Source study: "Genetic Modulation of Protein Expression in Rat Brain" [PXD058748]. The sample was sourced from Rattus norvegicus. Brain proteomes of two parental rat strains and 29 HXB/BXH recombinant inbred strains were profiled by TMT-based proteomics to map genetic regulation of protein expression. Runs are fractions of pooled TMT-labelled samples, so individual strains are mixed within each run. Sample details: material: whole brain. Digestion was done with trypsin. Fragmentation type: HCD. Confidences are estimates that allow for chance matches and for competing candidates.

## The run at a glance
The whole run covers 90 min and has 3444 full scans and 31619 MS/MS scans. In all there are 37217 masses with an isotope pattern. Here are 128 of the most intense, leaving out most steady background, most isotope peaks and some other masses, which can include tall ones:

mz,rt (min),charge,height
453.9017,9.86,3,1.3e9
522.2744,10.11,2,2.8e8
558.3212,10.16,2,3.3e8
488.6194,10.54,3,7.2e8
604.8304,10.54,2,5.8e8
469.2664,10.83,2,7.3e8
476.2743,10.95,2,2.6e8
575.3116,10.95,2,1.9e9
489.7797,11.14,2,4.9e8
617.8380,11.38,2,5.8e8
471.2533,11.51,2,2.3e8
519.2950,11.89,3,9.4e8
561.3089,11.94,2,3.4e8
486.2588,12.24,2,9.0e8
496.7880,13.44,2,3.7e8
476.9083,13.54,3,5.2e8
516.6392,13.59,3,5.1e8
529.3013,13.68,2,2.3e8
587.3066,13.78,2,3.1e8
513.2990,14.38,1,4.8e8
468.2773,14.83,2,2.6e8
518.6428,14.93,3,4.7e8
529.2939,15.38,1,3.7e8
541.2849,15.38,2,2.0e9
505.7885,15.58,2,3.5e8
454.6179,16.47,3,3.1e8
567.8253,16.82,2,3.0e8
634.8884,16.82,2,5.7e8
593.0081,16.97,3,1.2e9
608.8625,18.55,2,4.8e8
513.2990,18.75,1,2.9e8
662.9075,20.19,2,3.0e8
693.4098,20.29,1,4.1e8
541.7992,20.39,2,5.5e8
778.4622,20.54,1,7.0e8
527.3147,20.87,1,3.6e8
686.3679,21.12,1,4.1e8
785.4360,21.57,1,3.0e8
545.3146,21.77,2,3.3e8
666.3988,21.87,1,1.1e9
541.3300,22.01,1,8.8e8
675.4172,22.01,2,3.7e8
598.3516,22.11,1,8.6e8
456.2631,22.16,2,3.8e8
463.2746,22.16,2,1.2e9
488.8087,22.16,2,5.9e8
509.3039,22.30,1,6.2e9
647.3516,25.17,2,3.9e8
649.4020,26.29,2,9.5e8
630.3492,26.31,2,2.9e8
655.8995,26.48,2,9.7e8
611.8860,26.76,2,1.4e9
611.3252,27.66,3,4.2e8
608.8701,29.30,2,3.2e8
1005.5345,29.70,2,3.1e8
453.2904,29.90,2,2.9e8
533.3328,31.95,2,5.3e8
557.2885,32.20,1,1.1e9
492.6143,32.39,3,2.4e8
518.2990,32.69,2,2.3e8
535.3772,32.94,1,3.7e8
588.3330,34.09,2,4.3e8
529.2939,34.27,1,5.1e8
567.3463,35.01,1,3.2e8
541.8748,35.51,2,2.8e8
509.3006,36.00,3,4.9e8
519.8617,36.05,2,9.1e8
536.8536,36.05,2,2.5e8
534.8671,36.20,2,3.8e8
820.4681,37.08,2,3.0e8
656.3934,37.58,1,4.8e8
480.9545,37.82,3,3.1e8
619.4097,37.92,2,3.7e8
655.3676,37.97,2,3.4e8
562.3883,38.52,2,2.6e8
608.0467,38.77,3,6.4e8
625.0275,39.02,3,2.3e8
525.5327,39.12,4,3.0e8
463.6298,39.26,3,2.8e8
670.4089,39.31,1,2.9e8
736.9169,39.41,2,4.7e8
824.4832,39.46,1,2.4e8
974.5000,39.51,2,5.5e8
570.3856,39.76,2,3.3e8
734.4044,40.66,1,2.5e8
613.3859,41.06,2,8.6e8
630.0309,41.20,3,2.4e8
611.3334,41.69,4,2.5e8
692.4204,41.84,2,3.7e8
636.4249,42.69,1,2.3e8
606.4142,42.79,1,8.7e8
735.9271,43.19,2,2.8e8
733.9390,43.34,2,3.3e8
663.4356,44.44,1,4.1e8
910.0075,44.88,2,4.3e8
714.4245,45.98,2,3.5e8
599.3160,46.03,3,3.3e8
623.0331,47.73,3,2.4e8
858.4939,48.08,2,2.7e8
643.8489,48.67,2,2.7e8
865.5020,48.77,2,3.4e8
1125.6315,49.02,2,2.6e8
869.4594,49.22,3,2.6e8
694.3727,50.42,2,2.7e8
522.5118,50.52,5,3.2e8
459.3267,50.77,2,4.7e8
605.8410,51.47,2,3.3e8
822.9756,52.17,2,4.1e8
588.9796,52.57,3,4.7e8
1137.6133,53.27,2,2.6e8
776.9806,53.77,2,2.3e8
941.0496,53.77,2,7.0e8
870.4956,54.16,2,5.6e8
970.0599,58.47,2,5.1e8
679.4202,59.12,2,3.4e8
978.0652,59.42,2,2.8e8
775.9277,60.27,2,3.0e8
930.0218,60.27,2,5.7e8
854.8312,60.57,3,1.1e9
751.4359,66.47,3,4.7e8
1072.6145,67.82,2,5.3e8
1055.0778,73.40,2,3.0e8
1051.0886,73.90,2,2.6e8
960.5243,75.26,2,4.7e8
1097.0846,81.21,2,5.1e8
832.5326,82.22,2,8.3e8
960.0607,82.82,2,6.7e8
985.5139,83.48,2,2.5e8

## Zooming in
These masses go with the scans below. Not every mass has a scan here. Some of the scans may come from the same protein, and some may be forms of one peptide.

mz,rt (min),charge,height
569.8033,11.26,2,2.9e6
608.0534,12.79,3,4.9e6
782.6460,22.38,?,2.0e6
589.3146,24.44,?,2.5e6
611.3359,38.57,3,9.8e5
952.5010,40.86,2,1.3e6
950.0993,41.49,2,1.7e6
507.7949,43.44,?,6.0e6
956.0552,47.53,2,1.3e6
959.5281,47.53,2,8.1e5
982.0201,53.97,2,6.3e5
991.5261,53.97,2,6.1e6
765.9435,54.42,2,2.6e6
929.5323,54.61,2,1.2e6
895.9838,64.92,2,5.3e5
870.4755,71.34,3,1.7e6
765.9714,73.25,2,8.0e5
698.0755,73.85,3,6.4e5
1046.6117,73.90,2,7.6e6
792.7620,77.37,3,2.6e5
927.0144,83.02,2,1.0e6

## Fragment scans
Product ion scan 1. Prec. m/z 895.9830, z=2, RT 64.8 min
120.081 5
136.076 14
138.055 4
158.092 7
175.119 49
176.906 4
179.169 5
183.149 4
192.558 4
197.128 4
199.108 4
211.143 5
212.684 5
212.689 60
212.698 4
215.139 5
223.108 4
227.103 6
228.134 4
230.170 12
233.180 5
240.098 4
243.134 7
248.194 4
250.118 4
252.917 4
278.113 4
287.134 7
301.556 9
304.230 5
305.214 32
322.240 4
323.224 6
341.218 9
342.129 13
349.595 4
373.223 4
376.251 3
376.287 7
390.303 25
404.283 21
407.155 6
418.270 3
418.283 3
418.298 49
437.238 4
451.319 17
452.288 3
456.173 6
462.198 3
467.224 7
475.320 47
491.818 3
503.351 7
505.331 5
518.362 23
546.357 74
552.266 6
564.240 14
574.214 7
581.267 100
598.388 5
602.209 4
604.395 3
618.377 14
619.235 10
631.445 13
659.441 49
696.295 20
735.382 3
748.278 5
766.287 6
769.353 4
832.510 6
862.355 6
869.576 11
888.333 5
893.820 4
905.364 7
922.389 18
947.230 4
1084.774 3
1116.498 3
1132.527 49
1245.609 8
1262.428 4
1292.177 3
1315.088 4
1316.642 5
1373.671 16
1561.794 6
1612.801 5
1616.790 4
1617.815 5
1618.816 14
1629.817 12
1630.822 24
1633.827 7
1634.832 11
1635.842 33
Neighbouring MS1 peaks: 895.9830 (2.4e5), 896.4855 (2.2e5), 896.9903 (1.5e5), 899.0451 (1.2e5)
Top candidate: [+304.2071]-LGALPLPEDNYER, probability 99%
Peak annotations:
136.08  immonium Y
158.09  y1-NH3+
175.12  y1+
183.15  internal-LP-CO
199.11  internal-PE-CO
211.14  internal-LP
227.10  internal-PE
250.12  internal-NY-CO
278.11  internal-NY
287.13  y2-NH3+
305.21  whole tag
342.13  internal-PED
390.30  a1+
407.16  internal-NYE
418.30  b1+
437.24  internal-PLPE
456.17  internal-PEDN
467.22  y3+
475.32  b2+
518.36  a3+
546.36  b3+
552.27  internal-PLPED
564.24  y4-NH3+
581.27  y4+
619.24  internal-PEDNY
631.45  a4+
659.44  b4+
696.30  y5+
748.28  internal-PEDNYE
869.58  b6+
905.36  y7-NH3+
922.39  y7+
1132.53  y9+
1245.61  y10+
1316.64  y11+
1373.67  y12+

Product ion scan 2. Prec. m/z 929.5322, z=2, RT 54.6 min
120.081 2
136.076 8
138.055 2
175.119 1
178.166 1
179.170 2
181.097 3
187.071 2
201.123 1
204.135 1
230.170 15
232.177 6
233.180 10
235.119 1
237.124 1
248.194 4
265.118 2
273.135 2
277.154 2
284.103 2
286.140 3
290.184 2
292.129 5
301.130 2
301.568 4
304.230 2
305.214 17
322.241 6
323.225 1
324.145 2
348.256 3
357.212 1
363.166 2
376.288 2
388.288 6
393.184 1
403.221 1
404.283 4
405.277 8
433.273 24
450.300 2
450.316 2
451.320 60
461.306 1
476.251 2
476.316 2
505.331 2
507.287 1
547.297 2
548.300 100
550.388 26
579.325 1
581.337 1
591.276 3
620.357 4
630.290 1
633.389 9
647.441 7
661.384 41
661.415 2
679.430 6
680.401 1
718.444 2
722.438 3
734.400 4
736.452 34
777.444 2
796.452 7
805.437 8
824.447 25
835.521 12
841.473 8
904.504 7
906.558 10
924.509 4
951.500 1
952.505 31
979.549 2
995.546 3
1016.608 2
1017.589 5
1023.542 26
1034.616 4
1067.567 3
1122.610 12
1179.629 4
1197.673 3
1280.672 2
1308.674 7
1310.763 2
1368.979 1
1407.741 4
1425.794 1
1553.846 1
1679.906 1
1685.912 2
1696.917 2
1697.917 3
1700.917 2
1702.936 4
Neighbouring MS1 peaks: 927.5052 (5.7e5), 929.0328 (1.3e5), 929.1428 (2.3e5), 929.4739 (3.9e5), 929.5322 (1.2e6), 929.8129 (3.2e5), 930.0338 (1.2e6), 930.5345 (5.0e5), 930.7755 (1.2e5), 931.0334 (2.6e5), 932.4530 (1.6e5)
Top candidate: [+304.2071]-QDIYQAVGEVK[+304.2071], probability 99%
Peak annotations:
136.08  immonium Y
187.07  internal-GE
277.15  internal-IY
286.14  internal-VGE
292.13  internal-YQ
305.21  whole tag
363.17  internal-YQA
405.28  a1+
433.27  b1+
451.32  y1+
476.25  internal-IYQA
548.30  b2+
550.39  y2+
633.39  a3+
661.38  b3+
661.42  y3-H2O+
679.43  y3+
718.44  y4-H2O+
736.45  y4+
796.45  a4+
824.45  b4+
835.52  y5+
906.56  y6+
924.51  a5+
952.51  b5+
995.55  a6+
1016.61  y7-H2O+
1017.59  y7-NH3+
1023.54  b6+
1034.62  y7+
1122.61  b7+
1179.63  b8+
1197.67  y8+
1280.67  a9+
1308.67  b9+
1310.76  y9+
1407.74  b10+
1425.79  y10+

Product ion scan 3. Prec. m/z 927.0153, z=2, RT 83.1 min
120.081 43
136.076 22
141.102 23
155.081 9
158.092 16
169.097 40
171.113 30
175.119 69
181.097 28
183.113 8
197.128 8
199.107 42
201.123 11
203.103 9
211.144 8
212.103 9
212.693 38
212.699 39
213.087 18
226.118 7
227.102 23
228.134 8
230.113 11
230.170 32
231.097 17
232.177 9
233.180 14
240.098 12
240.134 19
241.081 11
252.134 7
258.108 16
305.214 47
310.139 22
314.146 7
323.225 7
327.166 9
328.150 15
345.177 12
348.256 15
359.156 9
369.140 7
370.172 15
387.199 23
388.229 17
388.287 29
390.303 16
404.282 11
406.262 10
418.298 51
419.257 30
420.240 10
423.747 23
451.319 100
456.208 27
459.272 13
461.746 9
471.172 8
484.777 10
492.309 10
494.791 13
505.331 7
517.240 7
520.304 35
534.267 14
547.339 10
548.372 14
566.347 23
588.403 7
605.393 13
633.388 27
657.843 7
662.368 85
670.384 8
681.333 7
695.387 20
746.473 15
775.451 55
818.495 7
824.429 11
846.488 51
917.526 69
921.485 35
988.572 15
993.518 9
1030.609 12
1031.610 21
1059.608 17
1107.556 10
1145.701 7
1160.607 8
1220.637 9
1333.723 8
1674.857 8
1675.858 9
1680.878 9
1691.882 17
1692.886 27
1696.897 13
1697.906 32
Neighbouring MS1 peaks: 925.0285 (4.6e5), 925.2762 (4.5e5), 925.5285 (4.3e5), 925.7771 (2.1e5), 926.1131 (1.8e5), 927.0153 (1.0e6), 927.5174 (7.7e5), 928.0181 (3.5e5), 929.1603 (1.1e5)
Top candidate: [+304.2071]-NTLLNGAAIFFPDR, probability 99%
Peak annotations:
120.08  immonium F
158.09  y1-NH3+
175.12  y1+
305.21  whole tag
314.15  internal-NGAA
370.17  y3-NH3+
387.20  y3+
419.26  b1+
492.31  a2+
517.24  y4-NH3+
520.30  b2+
534.27  y4+
605.39  a3+
633.39  b3+
681.33  y5+
746.47  b4+
988.57  b7+
993.52  y9+
1031.61  a8+
1059.61  b8+
1107.56  y10+
1220.64  y11+
1333.72  y12+

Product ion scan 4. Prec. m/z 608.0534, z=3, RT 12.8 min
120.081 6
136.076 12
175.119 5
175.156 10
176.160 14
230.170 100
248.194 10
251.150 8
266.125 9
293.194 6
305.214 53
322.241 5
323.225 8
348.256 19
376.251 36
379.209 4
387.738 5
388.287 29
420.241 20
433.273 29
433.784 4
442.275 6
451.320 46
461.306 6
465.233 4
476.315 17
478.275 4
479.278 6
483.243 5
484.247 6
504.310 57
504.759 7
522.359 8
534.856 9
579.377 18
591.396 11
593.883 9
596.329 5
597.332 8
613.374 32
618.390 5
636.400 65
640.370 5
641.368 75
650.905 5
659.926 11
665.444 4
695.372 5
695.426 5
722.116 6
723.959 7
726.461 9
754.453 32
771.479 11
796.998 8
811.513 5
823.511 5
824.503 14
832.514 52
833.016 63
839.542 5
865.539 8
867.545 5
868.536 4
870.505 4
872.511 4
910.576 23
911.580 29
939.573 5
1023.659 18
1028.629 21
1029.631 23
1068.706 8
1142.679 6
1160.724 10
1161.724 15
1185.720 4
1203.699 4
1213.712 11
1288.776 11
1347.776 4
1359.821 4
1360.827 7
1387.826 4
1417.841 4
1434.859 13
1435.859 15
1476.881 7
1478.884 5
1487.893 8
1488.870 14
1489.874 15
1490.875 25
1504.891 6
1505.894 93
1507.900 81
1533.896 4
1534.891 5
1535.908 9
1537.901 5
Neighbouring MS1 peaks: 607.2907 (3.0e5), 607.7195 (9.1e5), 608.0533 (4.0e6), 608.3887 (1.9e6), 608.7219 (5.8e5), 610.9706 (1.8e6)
Top candidate: [+304.2071]-AGAHLK[+304.2071]GGAK[+304.2071], probability 99%
Peak annotations:
266.13  internal-GAH
305.21  whole tag
348.26  a1+
376.25  b1+
379.21  internal-GAHL
433.27  b2+
451.32  y1+
476.32  a3+
504.31  b3+
522.36  y2+
534.86  y5++
579.38  y3+
591.40  y6++
593.88  b6++
613.37  a4+
618.39  y4-H2O+
636.40  y4+
641.37  b4+
650.91  b8++
659.93  y7++
723.96  y9++
726.46  a5+
754.45  b5+
911.58  precursor++
1068.71  y5+

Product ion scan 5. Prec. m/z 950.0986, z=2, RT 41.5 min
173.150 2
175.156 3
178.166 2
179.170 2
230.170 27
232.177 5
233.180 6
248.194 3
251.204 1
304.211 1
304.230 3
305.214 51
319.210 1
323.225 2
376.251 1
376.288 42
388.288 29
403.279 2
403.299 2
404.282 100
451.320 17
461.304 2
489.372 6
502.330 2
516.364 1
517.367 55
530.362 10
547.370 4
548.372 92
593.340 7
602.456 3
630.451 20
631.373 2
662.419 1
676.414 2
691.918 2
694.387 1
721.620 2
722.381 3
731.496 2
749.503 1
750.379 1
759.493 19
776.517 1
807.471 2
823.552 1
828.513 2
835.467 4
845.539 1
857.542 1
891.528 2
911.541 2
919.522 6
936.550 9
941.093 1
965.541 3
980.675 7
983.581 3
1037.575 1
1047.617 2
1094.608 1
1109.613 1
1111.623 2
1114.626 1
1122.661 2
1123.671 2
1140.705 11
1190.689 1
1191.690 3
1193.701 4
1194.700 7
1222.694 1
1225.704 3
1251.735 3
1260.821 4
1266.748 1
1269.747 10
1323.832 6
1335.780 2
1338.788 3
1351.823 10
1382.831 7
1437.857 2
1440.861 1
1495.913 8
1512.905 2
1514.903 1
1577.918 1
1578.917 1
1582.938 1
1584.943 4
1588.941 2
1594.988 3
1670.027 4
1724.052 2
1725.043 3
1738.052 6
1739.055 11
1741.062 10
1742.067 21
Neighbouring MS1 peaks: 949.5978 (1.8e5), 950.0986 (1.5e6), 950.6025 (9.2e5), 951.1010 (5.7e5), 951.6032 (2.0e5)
Top candidate: [+304.2071]-VIIEC[+57.0215]K[+304.2071]PK[+304.2071], probability 99%
Peak annotations:
305.21  whole tag
376.29  a1+
404.28  b1+
451.32  y1+
489.37  a2+
517.37  b2+
530.36  y2-H2O+
548.37  y2+
593.34  internal-C[+57.0215]K[+304.2071]
602.46  a3+
630.45  b3+
676.41  b6++
691.92  y6++
722.38  internal-EC[+57.0215]K[+304.2071]
731.50  a4+
759.49  b4+
835.47  internal-IEC[+57.0215]K[+304.2071]
891.53  a5+
919.52  b5+
941.09  precursor-H2O++
980.68  y3+
1123.67  y4-NH3+
1140.71  y4+
1251.74  y5-H2O+
1269.75  y5+
1323.83  a6+
1351.82  b6+
1382.83  y6+
1495.91  y7+

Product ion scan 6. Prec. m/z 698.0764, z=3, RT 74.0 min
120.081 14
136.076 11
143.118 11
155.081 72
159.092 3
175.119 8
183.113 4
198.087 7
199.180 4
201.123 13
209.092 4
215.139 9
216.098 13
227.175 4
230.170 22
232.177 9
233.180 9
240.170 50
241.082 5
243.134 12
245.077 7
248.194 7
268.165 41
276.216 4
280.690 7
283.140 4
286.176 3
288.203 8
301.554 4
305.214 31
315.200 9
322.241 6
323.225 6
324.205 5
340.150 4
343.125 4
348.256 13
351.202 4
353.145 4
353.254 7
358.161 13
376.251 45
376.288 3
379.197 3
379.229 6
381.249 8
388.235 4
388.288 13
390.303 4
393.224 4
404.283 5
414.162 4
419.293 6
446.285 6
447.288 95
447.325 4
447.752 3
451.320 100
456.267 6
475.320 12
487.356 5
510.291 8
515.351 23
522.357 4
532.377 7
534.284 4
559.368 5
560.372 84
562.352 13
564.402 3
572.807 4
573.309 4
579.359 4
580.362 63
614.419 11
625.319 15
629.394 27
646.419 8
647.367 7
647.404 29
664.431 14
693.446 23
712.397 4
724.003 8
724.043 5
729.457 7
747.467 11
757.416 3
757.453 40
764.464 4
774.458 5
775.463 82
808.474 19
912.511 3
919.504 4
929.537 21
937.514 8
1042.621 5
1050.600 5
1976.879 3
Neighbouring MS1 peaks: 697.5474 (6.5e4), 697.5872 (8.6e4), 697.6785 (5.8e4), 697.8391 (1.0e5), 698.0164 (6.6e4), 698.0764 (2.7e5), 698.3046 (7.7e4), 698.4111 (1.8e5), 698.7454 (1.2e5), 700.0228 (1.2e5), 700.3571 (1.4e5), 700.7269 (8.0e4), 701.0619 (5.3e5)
Top candidate: [+304.2071]-AAISQPGILEDLEK[+304.2071], probability 99%
Peak annotations:
155.08  internal-PG
183.11  internal-IS-H2O
198.09  internal-SQ-H2O
199.18  internal-IL-CO
201.12  internal-IS
215.14  internal-LE-CO
216.10  internal-SQ
227.18  internal-IL
243.13  internal-LE
245.08  internal-ED
268.17  internal-PGI
283.14  internal-QPG
305.21  whole tag
340.15  internal-LED-H2O
348.26  a1+
358.16  internal-LED
376.25  b1+
381.25  internal-PGIL
419.29  a2+
447.29  b2+
451.32  y1+
510.29  internal-PGILE
532.38  a3+
560.37  b3+
562.35  y2-H2O+
580.36  y2+
625.32  internal-PGILED
629.39  b4-H2O+
647.40  b4+
693.45  y3+
747.47  a5+
757.45  b5-H2O+
775.46  b5+
808.47  y4+
912.51  b7-NH3+
919.50  y5-H2O+
929.54  b7+
937.51  y5+
1042.62  b8+
1050.60  y6+

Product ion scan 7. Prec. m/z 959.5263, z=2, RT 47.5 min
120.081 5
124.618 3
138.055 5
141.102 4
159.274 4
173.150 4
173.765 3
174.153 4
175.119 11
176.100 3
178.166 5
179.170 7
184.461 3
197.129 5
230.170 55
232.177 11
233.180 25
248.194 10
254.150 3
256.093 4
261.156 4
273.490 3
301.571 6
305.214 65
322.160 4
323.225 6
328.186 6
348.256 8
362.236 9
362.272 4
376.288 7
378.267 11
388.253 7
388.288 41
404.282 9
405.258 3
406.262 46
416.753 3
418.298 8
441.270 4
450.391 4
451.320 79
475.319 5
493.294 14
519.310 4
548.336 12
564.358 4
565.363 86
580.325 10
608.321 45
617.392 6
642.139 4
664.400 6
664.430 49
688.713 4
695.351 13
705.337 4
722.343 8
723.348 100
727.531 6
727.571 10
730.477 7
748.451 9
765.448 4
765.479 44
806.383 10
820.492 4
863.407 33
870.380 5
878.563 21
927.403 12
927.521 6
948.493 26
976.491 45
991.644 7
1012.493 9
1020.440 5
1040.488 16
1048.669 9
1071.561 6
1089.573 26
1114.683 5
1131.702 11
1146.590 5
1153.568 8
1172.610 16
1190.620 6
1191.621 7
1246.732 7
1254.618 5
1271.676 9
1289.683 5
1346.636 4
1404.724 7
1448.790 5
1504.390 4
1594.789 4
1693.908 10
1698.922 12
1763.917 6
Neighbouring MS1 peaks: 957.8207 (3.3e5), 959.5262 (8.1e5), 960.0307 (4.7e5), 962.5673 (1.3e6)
Top candidate: [+304.2071]-TSDDM[+15.9949]GLLTVNK[+304.2071], probability 99%
Peak annotations:
305.21  whole tag
378.27  a1+
406.26  b1+
451.32  y1+
493.29  b2+
548.34  y2-NH3+
565.36  y2+
580.33  a3+
608.32  b3+
664.43  y3+
695.35  a4+
705.34  b4-H2O+
723.35  b4+
748.45  y4-NH3+
765.48  y4+
806.38  b5-CH4SO+
863.41  b6-CH4SO+
870.38  b5+
878.56  y5+
927.40  b6+
927.52  precursor-CH4SO++
976.49  b7-CH4SO+
991.64  y6+
1012.49  a7+
1040.49  b7+
1048.67  y7+
1089.57  b8-CH4SO+
1131.70  y8-CH4SO+
1153.57  b8+
1190.62  b9-CH4SO+
1191.62  b9-CH4SO+ isotope
1246.73  y9-CH4SO+
1254.62  b9+
1289.68  b10-CH4SO+
1448.79  y11-CH4SO+

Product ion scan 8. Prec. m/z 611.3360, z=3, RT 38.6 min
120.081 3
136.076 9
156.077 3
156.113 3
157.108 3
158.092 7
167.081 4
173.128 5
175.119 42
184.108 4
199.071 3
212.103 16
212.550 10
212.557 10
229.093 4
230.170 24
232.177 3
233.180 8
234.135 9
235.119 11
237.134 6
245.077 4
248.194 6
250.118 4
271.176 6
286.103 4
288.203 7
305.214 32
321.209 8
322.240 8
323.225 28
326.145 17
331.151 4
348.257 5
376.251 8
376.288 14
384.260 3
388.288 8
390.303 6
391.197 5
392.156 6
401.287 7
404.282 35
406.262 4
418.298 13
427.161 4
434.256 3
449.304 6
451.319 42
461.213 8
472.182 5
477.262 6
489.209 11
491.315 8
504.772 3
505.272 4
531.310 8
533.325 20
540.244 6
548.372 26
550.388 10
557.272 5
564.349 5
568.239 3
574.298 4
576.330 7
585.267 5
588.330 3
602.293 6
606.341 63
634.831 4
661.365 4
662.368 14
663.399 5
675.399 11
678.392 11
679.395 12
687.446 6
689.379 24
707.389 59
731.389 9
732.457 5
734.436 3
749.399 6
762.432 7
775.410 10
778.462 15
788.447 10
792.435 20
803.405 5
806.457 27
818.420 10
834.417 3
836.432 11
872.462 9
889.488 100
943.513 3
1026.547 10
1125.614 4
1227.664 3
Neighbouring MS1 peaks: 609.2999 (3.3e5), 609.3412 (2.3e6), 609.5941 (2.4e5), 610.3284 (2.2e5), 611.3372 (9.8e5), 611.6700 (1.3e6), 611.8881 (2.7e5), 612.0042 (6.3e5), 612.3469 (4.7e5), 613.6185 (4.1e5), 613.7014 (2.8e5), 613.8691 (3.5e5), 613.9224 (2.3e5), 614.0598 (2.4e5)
Top candidate: [+304.2071]-VSDTVHPNNYLIR, probability 99%
Peak annotations:
136.08  immonium Y
157.11  y1-H2O+
158.09  y1-NH3+
175.12  y1+
184.11  internal-PN-CO
212.10  internal-PN
229.09  internal-NN
235.12  internal-HP
237.13  internal-VH
271.18  y2-NH3+
288.20  y2+
305.21  whole tag
326.15  internal-PNN
376.29  a1+
384.26  y3-NH3+
391.20  internal-NYL
392.16  internal-NNY
401.29  y3+
404.28  b1+
489.21  internal-PNNY
491.32  b2+
564.35  y4+
588.33  b3-H2O+
602.29  internal-PNNYL
606.34  b3+
634.83  b9++
661.37  y5-NH3+
678.39  y5+
679.40  a4+
689.38  b4-H2O+
707.39  b4+
775.41  y6-NH3+
778.46  a5+
788.45  b5-H2O+
792.44  y6+
806.46  b5+
872.46  y7-NH3+
889.49  y7+
943.51  b6+
1026.55  y8+
1125.61  y9+

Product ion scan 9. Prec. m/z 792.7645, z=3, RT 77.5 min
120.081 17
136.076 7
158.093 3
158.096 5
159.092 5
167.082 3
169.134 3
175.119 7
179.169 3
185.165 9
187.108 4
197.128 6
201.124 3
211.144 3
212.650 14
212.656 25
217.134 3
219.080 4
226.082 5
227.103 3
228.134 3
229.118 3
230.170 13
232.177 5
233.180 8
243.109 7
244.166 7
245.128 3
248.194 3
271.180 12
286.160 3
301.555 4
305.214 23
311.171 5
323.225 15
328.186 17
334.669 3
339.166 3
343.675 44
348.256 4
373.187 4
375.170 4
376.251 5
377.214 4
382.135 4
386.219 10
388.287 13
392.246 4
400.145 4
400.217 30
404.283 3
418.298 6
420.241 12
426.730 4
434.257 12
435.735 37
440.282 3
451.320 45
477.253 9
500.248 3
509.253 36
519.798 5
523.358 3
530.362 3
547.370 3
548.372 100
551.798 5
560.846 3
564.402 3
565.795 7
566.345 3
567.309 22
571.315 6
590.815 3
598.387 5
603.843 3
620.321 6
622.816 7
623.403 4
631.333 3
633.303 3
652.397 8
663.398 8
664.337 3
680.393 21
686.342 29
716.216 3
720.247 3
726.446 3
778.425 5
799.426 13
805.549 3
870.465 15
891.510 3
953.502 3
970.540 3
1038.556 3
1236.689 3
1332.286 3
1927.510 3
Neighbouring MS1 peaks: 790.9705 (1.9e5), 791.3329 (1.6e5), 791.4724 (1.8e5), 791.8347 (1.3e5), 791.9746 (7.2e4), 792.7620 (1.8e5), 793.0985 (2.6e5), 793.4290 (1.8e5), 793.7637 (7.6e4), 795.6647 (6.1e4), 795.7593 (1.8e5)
Top candidate: [+304.2071]-EHDLAM[+15.9949]INQLLDDPK[+304.2071], probability 99%
Peak annotations:
201.12  internal-DL-CO
219.08  internal-AM[+15.9949]
228.13  internal-IN
229.12  internal-DL
243.11  internal-NQ
286.16  b2++
305.21  whole tag
334.67  b3-H2O++
343.68  b3++
375.17  internal-M[+15.9949]IN
400.22  b4++
426.73  b5-H2O++
434.26  b1+
435.74  b5++
451.32  y1+
500.25  b6-H2O++
509.25  b6++
530.36  y2-H2O+
548.37  y2+
565.80  b7++
571.32  b2+
622.82  b8++
663.40  y3+
680.39  y9++
686.34  b3+
778.43  y4+
799.43  b4+
870.47  b5+
891.51  y5+
953.50  b6-CH4SO+

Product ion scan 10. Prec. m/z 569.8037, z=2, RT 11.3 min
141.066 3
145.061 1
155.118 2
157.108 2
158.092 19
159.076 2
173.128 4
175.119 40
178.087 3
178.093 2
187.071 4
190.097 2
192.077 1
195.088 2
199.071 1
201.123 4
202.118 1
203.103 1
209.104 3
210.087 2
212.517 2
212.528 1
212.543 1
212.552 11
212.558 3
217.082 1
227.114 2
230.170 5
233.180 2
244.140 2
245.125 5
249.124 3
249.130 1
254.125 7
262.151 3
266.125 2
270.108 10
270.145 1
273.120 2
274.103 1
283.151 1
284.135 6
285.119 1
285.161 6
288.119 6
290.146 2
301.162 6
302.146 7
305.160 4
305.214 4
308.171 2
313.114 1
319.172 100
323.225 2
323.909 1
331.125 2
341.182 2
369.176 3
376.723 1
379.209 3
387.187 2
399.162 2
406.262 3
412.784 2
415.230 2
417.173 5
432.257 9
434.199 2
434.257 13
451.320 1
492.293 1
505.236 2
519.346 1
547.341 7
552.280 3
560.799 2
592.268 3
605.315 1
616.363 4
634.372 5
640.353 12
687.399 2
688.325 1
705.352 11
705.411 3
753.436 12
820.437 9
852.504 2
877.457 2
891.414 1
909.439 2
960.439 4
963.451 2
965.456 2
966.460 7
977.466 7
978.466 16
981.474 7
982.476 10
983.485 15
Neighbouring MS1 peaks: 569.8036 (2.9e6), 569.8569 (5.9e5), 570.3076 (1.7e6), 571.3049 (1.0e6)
Top candidate: [+304.2071]-ELSADGSR, probability 99%
Peak annotations:
141.07  internal-SA-H2O
145.06  internal-GS
157.11  y1-H2O+
158.09  y1-NH3+
159.08  internal-SA
173.13  internal-LS-CO
175.12  y1+
187.07  internal-AD
201.12  internal-LS
244.14  y2-H2O+
245.13  y2-NH3+
262.15  y2+
274.10  internal-SAD
301.16  y3-H2O+
302.15  y3-NH3+
305.21  whole tag
319.17  y3+
331.13  internal-SADG
387.19  internal-LSAD
406.26  a1+
417.17  y4-NH3+
434.20  y4+
434.26  b1+
505.24  y5+
519.35  a2+
547.34  b2+
560.80  precursor-H2O++
592.27  y6+
616.36  b3-H2O+
634.37  b3+
687.40  b4-H2O+
688.33  y7-NH3+
705.35  y7+
705.41  b4+
820.44  b5+
877.46  b6+

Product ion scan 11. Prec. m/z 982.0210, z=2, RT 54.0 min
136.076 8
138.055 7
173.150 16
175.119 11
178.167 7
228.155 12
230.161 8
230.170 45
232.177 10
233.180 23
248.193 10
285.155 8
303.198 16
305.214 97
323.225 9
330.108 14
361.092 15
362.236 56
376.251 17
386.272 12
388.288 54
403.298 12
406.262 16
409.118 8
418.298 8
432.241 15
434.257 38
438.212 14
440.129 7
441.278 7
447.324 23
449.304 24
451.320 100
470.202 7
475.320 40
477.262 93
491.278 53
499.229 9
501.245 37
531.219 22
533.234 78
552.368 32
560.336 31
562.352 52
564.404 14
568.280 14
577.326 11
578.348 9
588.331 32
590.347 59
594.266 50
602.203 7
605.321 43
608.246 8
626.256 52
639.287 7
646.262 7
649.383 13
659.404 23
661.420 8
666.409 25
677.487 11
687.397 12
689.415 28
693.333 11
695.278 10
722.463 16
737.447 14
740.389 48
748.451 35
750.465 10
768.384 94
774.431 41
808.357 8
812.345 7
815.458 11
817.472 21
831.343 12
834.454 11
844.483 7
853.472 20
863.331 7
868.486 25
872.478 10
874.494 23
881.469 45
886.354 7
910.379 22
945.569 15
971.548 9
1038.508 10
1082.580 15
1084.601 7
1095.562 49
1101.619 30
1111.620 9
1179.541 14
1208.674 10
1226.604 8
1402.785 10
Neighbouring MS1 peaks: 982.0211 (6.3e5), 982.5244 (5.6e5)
Top candidate: [+304.2071]-GDQYIVDMANTK[+304.2071], probability 90%
Peak annotations:
136.08  immonium Y
305.21  whole tag
362.24  b1+
451.32  y1+
477.26  b2+
552.37  y2+
577.33  a3+
605.32  b3+
649.38  y3-NH3+
666.41  y3+
737.45  y4+
740.39  a4+
768.38  b4+
853.47  a5+
868.49  y5+
881.47  b5+
1082.58  y7+
1095.56  b7+
1226.60  b8+

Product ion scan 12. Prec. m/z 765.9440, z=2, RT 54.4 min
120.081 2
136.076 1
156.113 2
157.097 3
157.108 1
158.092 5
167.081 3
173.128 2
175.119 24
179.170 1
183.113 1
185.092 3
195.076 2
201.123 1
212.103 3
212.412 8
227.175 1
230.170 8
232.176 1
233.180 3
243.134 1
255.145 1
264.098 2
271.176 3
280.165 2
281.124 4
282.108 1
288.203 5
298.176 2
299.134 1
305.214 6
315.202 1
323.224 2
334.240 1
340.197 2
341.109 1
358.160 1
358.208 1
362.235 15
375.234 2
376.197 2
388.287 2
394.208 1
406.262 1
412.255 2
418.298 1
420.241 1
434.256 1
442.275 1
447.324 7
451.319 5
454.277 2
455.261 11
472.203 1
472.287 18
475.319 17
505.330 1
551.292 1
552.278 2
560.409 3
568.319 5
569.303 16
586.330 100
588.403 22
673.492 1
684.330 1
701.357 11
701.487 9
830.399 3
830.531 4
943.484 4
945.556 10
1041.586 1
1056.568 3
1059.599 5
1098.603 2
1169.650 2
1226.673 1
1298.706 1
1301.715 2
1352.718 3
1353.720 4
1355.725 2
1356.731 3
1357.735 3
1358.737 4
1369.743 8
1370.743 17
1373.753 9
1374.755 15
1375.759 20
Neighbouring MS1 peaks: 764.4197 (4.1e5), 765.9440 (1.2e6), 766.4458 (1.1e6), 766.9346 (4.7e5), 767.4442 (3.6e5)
Top candidate: [+304.2071]-GLLLEDNPSIR, probability 99%
Peak annotations:
157.10  internal-PS-CO
157.11  y1-H2O+
158.09  y1-NH3+
167.08  internal-PS-H2O
173.13  internal-SI-CO
175.12  y1+
183.11  internal-SI-H2O
185.09  internal-PS
201.12  internal-SI
212.10  internal-NP
227.18  internal-LL
243.13  internal-LE
271.18  y2-NH3+
280.17  internal-PSI-H2O
281.12  internal-NPS-H2O
288.20  y2+
298.18  internal-PSI
299.13  internal-NPS
305.21  whole tag
334.24  a1+
358.16  internal-LED
358.21  y3-NH3+
362.24  b1+
375.23  y3+
447.32  a2+
454.28  y4-H2O+
455.26  y4-NH3+
472.20  internal-LEDN
472.29  y4+
475.32  b2+
560.41  a3+
568.32  y5-H2O+
569.30  y5-NH3+
586.33  y5+
588.40  b3+
673.49  a4+
684.33  y6-NH3+
701.36  y6+
701.49  b4+
830.40  y7+
830.53  b5+
943.48  y8+
945.56  b6+
1041.59  b7-H2O+
1056.57  y9+
1059.60  b7+
1169.65  y10+

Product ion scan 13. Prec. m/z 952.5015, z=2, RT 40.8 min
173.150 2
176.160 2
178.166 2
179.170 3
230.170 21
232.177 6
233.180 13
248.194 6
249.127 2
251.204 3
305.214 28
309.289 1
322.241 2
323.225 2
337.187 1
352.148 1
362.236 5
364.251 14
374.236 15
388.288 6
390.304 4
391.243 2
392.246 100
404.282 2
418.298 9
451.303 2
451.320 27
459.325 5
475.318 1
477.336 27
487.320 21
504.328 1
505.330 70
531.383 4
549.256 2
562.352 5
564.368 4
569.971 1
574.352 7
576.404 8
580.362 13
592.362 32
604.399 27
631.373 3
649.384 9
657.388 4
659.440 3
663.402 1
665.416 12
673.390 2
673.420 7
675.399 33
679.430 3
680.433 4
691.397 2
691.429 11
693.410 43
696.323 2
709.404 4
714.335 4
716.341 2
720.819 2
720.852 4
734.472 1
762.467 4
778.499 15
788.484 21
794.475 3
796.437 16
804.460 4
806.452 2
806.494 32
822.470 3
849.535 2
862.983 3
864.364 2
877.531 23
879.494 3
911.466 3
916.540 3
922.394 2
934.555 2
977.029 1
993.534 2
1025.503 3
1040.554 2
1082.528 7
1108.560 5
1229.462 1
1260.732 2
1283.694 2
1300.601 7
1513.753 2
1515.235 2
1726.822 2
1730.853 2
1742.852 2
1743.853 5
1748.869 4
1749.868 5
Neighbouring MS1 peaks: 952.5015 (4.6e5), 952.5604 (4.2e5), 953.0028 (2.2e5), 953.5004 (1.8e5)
Top candidate: [+304.2071]-SLVSMGNDSEEK[+304.2071], probability 99%
Peak annotations:
305.21  whole tag
364.25  a1+
392.25  b1+
451.32  y1+
477.34  a2+
487.32  b2-H2O+
505.33  b2+
562.35  y2-H2O+
576.40  a3+
580.36  y2+
604.40  b3+
673.42  b4-H2O+
691.40  y3-H2O+
691.43  b4+
709.40  y3+
794.48  a5+
796.44  y4+
804.46  b5-H2O+
822.47  b5+
879.49  b6+
911.47  y5+
993.53  b7+
1025.50  y6+
1082.53  y7+
1108.56  b8+
1300.60  y9+

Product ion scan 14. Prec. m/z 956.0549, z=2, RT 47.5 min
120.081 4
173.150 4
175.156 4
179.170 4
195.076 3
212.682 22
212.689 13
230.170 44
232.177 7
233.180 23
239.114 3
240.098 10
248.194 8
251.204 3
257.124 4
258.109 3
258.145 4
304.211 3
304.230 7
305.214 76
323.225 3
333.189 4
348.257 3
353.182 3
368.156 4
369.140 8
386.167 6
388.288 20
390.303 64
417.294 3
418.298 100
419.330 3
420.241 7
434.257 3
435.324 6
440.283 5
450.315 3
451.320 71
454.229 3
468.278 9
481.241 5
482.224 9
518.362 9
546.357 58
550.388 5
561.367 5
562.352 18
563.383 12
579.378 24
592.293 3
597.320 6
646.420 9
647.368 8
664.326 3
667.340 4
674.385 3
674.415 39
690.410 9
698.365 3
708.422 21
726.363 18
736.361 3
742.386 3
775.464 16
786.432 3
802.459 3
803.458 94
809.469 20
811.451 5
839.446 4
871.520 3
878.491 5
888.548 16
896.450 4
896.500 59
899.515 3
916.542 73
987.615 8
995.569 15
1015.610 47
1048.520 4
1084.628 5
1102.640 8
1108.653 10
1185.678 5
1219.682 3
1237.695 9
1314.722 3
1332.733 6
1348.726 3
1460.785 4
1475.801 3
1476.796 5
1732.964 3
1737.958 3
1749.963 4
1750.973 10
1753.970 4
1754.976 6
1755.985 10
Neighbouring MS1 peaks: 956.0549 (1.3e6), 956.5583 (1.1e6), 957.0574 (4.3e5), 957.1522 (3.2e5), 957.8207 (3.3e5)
Top candidate: [+304.2071]-LQQELVSTEQK[+304.2071], probability 99%
Peak annotations:
240.10  internal-QE-H2O
257.12  internal-QQ
258.11  internal-QE
305.21  whole tag
368.16  internal-QQE-H2O
386.17  internal-QQE
390.30  a1+
418.30  b1+
451.32  y1+
518.36  a2+
546.36  b2+
561.37  y2-H2O+
562.35  y2-NH3+
579.38  y2+
646.42  a3+
674.42  b3+
690.41  y3-H2O+
708.42  y3+
775.46  a4+
786.43  b4-NH3+
803.46  b4+
809.47  y4+
878.49  y5-H2O+
888.55  a5+
896.50  y5+
899.52  b5-NH3+
916.54  b5+
987.62  a6+
995.57  y6+
1015.61  b6+
1084.63  b7-H2O+
1102.64  b7+
1108.65  y7+
1185.68  b8-H2O+
1219.68  y8-H2O+
1237.70  y8+
1314.72  b9-H2O+
1332.73  b9+
1348.73  y9-NH3+
1460.79  b10+
1475.80  y10-H2O+
1476.80  y10-NH3+

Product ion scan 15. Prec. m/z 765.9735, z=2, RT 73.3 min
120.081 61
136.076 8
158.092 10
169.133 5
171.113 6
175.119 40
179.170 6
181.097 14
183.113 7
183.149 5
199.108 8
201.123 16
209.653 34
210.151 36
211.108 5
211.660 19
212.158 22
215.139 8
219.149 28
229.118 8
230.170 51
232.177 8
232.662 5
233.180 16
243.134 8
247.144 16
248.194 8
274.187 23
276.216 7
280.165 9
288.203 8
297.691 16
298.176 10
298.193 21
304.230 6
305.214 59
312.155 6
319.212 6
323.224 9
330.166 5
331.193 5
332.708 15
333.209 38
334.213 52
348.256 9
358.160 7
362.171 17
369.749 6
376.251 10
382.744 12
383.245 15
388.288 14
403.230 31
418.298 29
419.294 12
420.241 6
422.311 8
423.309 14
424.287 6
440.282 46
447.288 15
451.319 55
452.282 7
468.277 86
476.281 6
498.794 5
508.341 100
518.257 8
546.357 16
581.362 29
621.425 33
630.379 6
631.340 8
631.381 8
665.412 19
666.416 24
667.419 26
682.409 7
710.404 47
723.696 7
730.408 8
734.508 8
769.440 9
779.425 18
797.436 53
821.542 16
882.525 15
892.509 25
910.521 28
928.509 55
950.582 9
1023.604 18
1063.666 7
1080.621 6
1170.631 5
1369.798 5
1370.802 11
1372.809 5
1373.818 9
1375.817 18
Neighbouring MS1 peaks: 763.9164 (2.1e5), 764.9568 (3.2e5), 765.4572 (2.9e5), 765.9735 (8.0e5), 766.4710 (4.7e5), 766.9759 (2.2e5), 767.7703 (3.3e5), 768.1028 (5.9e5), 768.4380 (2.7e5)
Top candidate: [+304.2071]-YLESLIGK[+304.2071], probability 50%; or [+304.2071]-YLESLLGK[+304.2071], probability 50%
Peak annotations (best match):
136.08  immonium Y
305.21  whole tag
312.16  internal-LES-H2O
330.17  internal-LES
440.28  a1+
451.32  y1+
468.28  b1+
508.34  y2+
581.36  b2+
621.43  y3+
682.41  a3+
710.40  b3+
734.51  y4+
769.44  a4+
779.43  b4-H2O+
797.44  b4+
821.54  y5+
882.53  a5+
892.51  b5-H2O+
910.52  b5+
950.58  y6+
1023.60  b6+
1063.67  y7+
1080.62  b7+

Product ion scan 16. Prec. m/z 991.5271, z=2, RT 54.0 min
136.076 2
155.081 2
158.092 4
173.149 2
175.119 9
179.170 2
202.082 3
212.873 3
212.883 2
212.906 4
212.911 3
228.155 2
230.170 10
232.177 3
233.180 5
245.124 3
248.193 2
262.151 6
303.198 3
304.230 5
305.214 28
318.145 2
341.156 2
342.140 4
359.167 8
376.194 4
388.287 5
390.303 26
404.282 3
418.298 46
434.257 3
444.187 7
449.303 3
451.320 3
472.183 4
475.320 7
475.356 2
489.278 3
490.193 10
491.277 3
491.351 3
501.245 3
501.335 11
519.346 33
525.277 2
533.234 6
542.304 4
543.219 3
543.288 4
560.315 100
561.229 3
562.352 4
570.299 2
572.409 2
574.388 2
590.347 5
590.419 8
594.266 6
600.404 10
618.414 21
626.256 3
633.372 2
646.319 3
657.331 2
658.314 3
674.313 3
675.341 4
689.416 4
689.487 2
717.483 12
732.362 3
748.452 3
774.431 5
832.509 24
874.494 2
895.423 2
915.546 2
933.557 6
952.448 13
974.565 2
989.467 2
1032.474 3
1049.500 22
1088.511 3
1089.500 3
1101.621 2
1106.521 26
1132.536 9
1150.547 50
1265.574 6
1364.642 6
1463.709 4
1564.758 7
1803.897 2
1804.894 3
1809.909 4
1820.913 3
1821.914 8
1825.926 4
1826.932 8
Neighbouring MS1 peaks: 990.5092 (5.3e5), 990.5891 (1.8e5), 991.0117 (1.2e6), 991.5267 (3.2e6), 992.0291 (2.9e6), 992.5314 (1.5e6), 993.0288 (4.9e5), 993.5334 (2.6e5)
Top candidate: [+304.2071]-LTVVDTPGYGDAINSR, probability 99%
Peak annotations:
136.08  immonium Y
155.08  internal-PG
158.09  y1-NH3+
175.12  y1+
202.08  internal-NS
245.12  y2-NH3+
262.15  y2+
305.21  whole tag
318.15  internal-PGY
359.17  y3-NH3+
376.19  y3+
390.30  a1+
418.30  b1+
489.28  y4+
490.19  internal-PGYGD
491.35  a2+
501.34  b2-H2O+
519.35  b2+
542.30  y5-H2O+
543.29  y5-NH3+
560.32  y5+
561.23  internal-PGYGDA
590.42  a3+
600.40  b3-H2O+
618.41  b3+
657.33  y6-H2O+
658.31  y6-NH3+
674.31  y13-NH3++
675.34  y6+
689.49  a4+
717.48  b4+
732.36  y7+
832.51  b5+
895.42  y8+
915.55  b6-H2O+
933.56  b6+
952.45  y9+
1032.47  y10-NH3+
1049.50  y10+
1132.54  y11-H2O+
1150.55  y11+
1265.57  y12+
1364.64  y13+
1463.71  y14+
1564.76  y15+

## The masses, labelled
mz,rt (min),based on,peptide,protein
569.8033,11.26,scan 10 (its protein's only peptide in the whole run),[+304.2071]-ELSADGSR,Itpkc (rests on one peptide)
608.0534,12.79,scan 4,[+304.2071]-AGAHLK[+304.2071]GGAK[+304.2071],Gapdh
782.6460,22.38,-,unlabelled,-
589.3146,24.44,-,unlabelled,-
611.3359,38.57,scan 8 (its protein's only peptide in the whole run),[+304.2071]-VSDTVHPNNYLIR,Pkp4 (rests on one peptide)
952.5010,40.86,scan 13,[+304.2071]-SLVSMGNDSEEK[+304.2071],Zzef1
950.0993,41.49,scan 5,[+304.2071]-VIIEC[+57.0215]K[+304.2071]PK[+304.2071],Cntn1
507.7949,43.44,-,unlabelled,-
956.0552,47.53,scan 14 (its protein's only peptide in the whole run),[+304.2071]-LQQELVSTEQK[+304.2071],Akap9 (rests on one peptide)
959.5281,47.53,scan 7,[+304.2071]-TSDDM[+15.9949]GLLTVNK[+304.2071],Ephx2
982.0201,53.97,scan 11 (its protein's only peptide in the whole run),[+304.2071]-GDQYIVDMANTK[+304.2071],Wdr70 (rests on one peptide)
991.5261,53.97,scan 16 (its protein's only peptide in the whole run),[+304.2071]-LTVVDTPGYGDAINSR,Septin2 (rests on one peptide)
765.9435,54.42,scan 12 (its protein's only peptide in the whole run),[+304.2071]-GLLLEDNPSIR,Eml5 (rests on one peptide)
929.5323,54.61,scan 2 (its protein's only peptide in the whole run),[+304.2071]-QDIYQAVGEVK[+304.2071],Kcnb2 (rests on one peptide)
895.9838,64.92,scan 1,[+304.2071]-LGALPLPEDNYER,Pcdh7
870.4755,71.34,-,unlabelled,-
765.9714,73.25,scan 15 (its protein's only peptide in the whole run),[+304.2071]-YLESLIGK[+304.2071] (I or L uncertain),Vip (rests on one peptide)
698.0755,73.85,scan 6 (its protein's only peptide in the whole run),[+304.2071]-AAISQPGILEDLEK[+304.2071],Acp6 (rests on one peptide)
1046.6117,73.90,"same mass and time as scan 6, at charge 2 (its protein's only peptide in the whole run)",[+304.2071]-AAISQPGILEDLEK[+304.2071],Acp6 (rests on one peptide)
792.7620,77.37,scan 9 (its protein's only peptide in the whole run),[+304.2071]-EHDLAM[+15.9949]INQLLDDPK[+304.2071],Ipcef1 (rests on one peptide)
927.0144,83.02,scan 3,[+304.2071]-NTLLNGAAIFFPDR,Zzef1

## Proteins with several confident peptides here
- Scans 3 and 13: 2 peptides of Zinc finger ZZ-type and EF-hand domain containing 1 (Zzef1, D3ZG78). These scans cover residues 857-870 and 1392-1403 of its 2965 residues.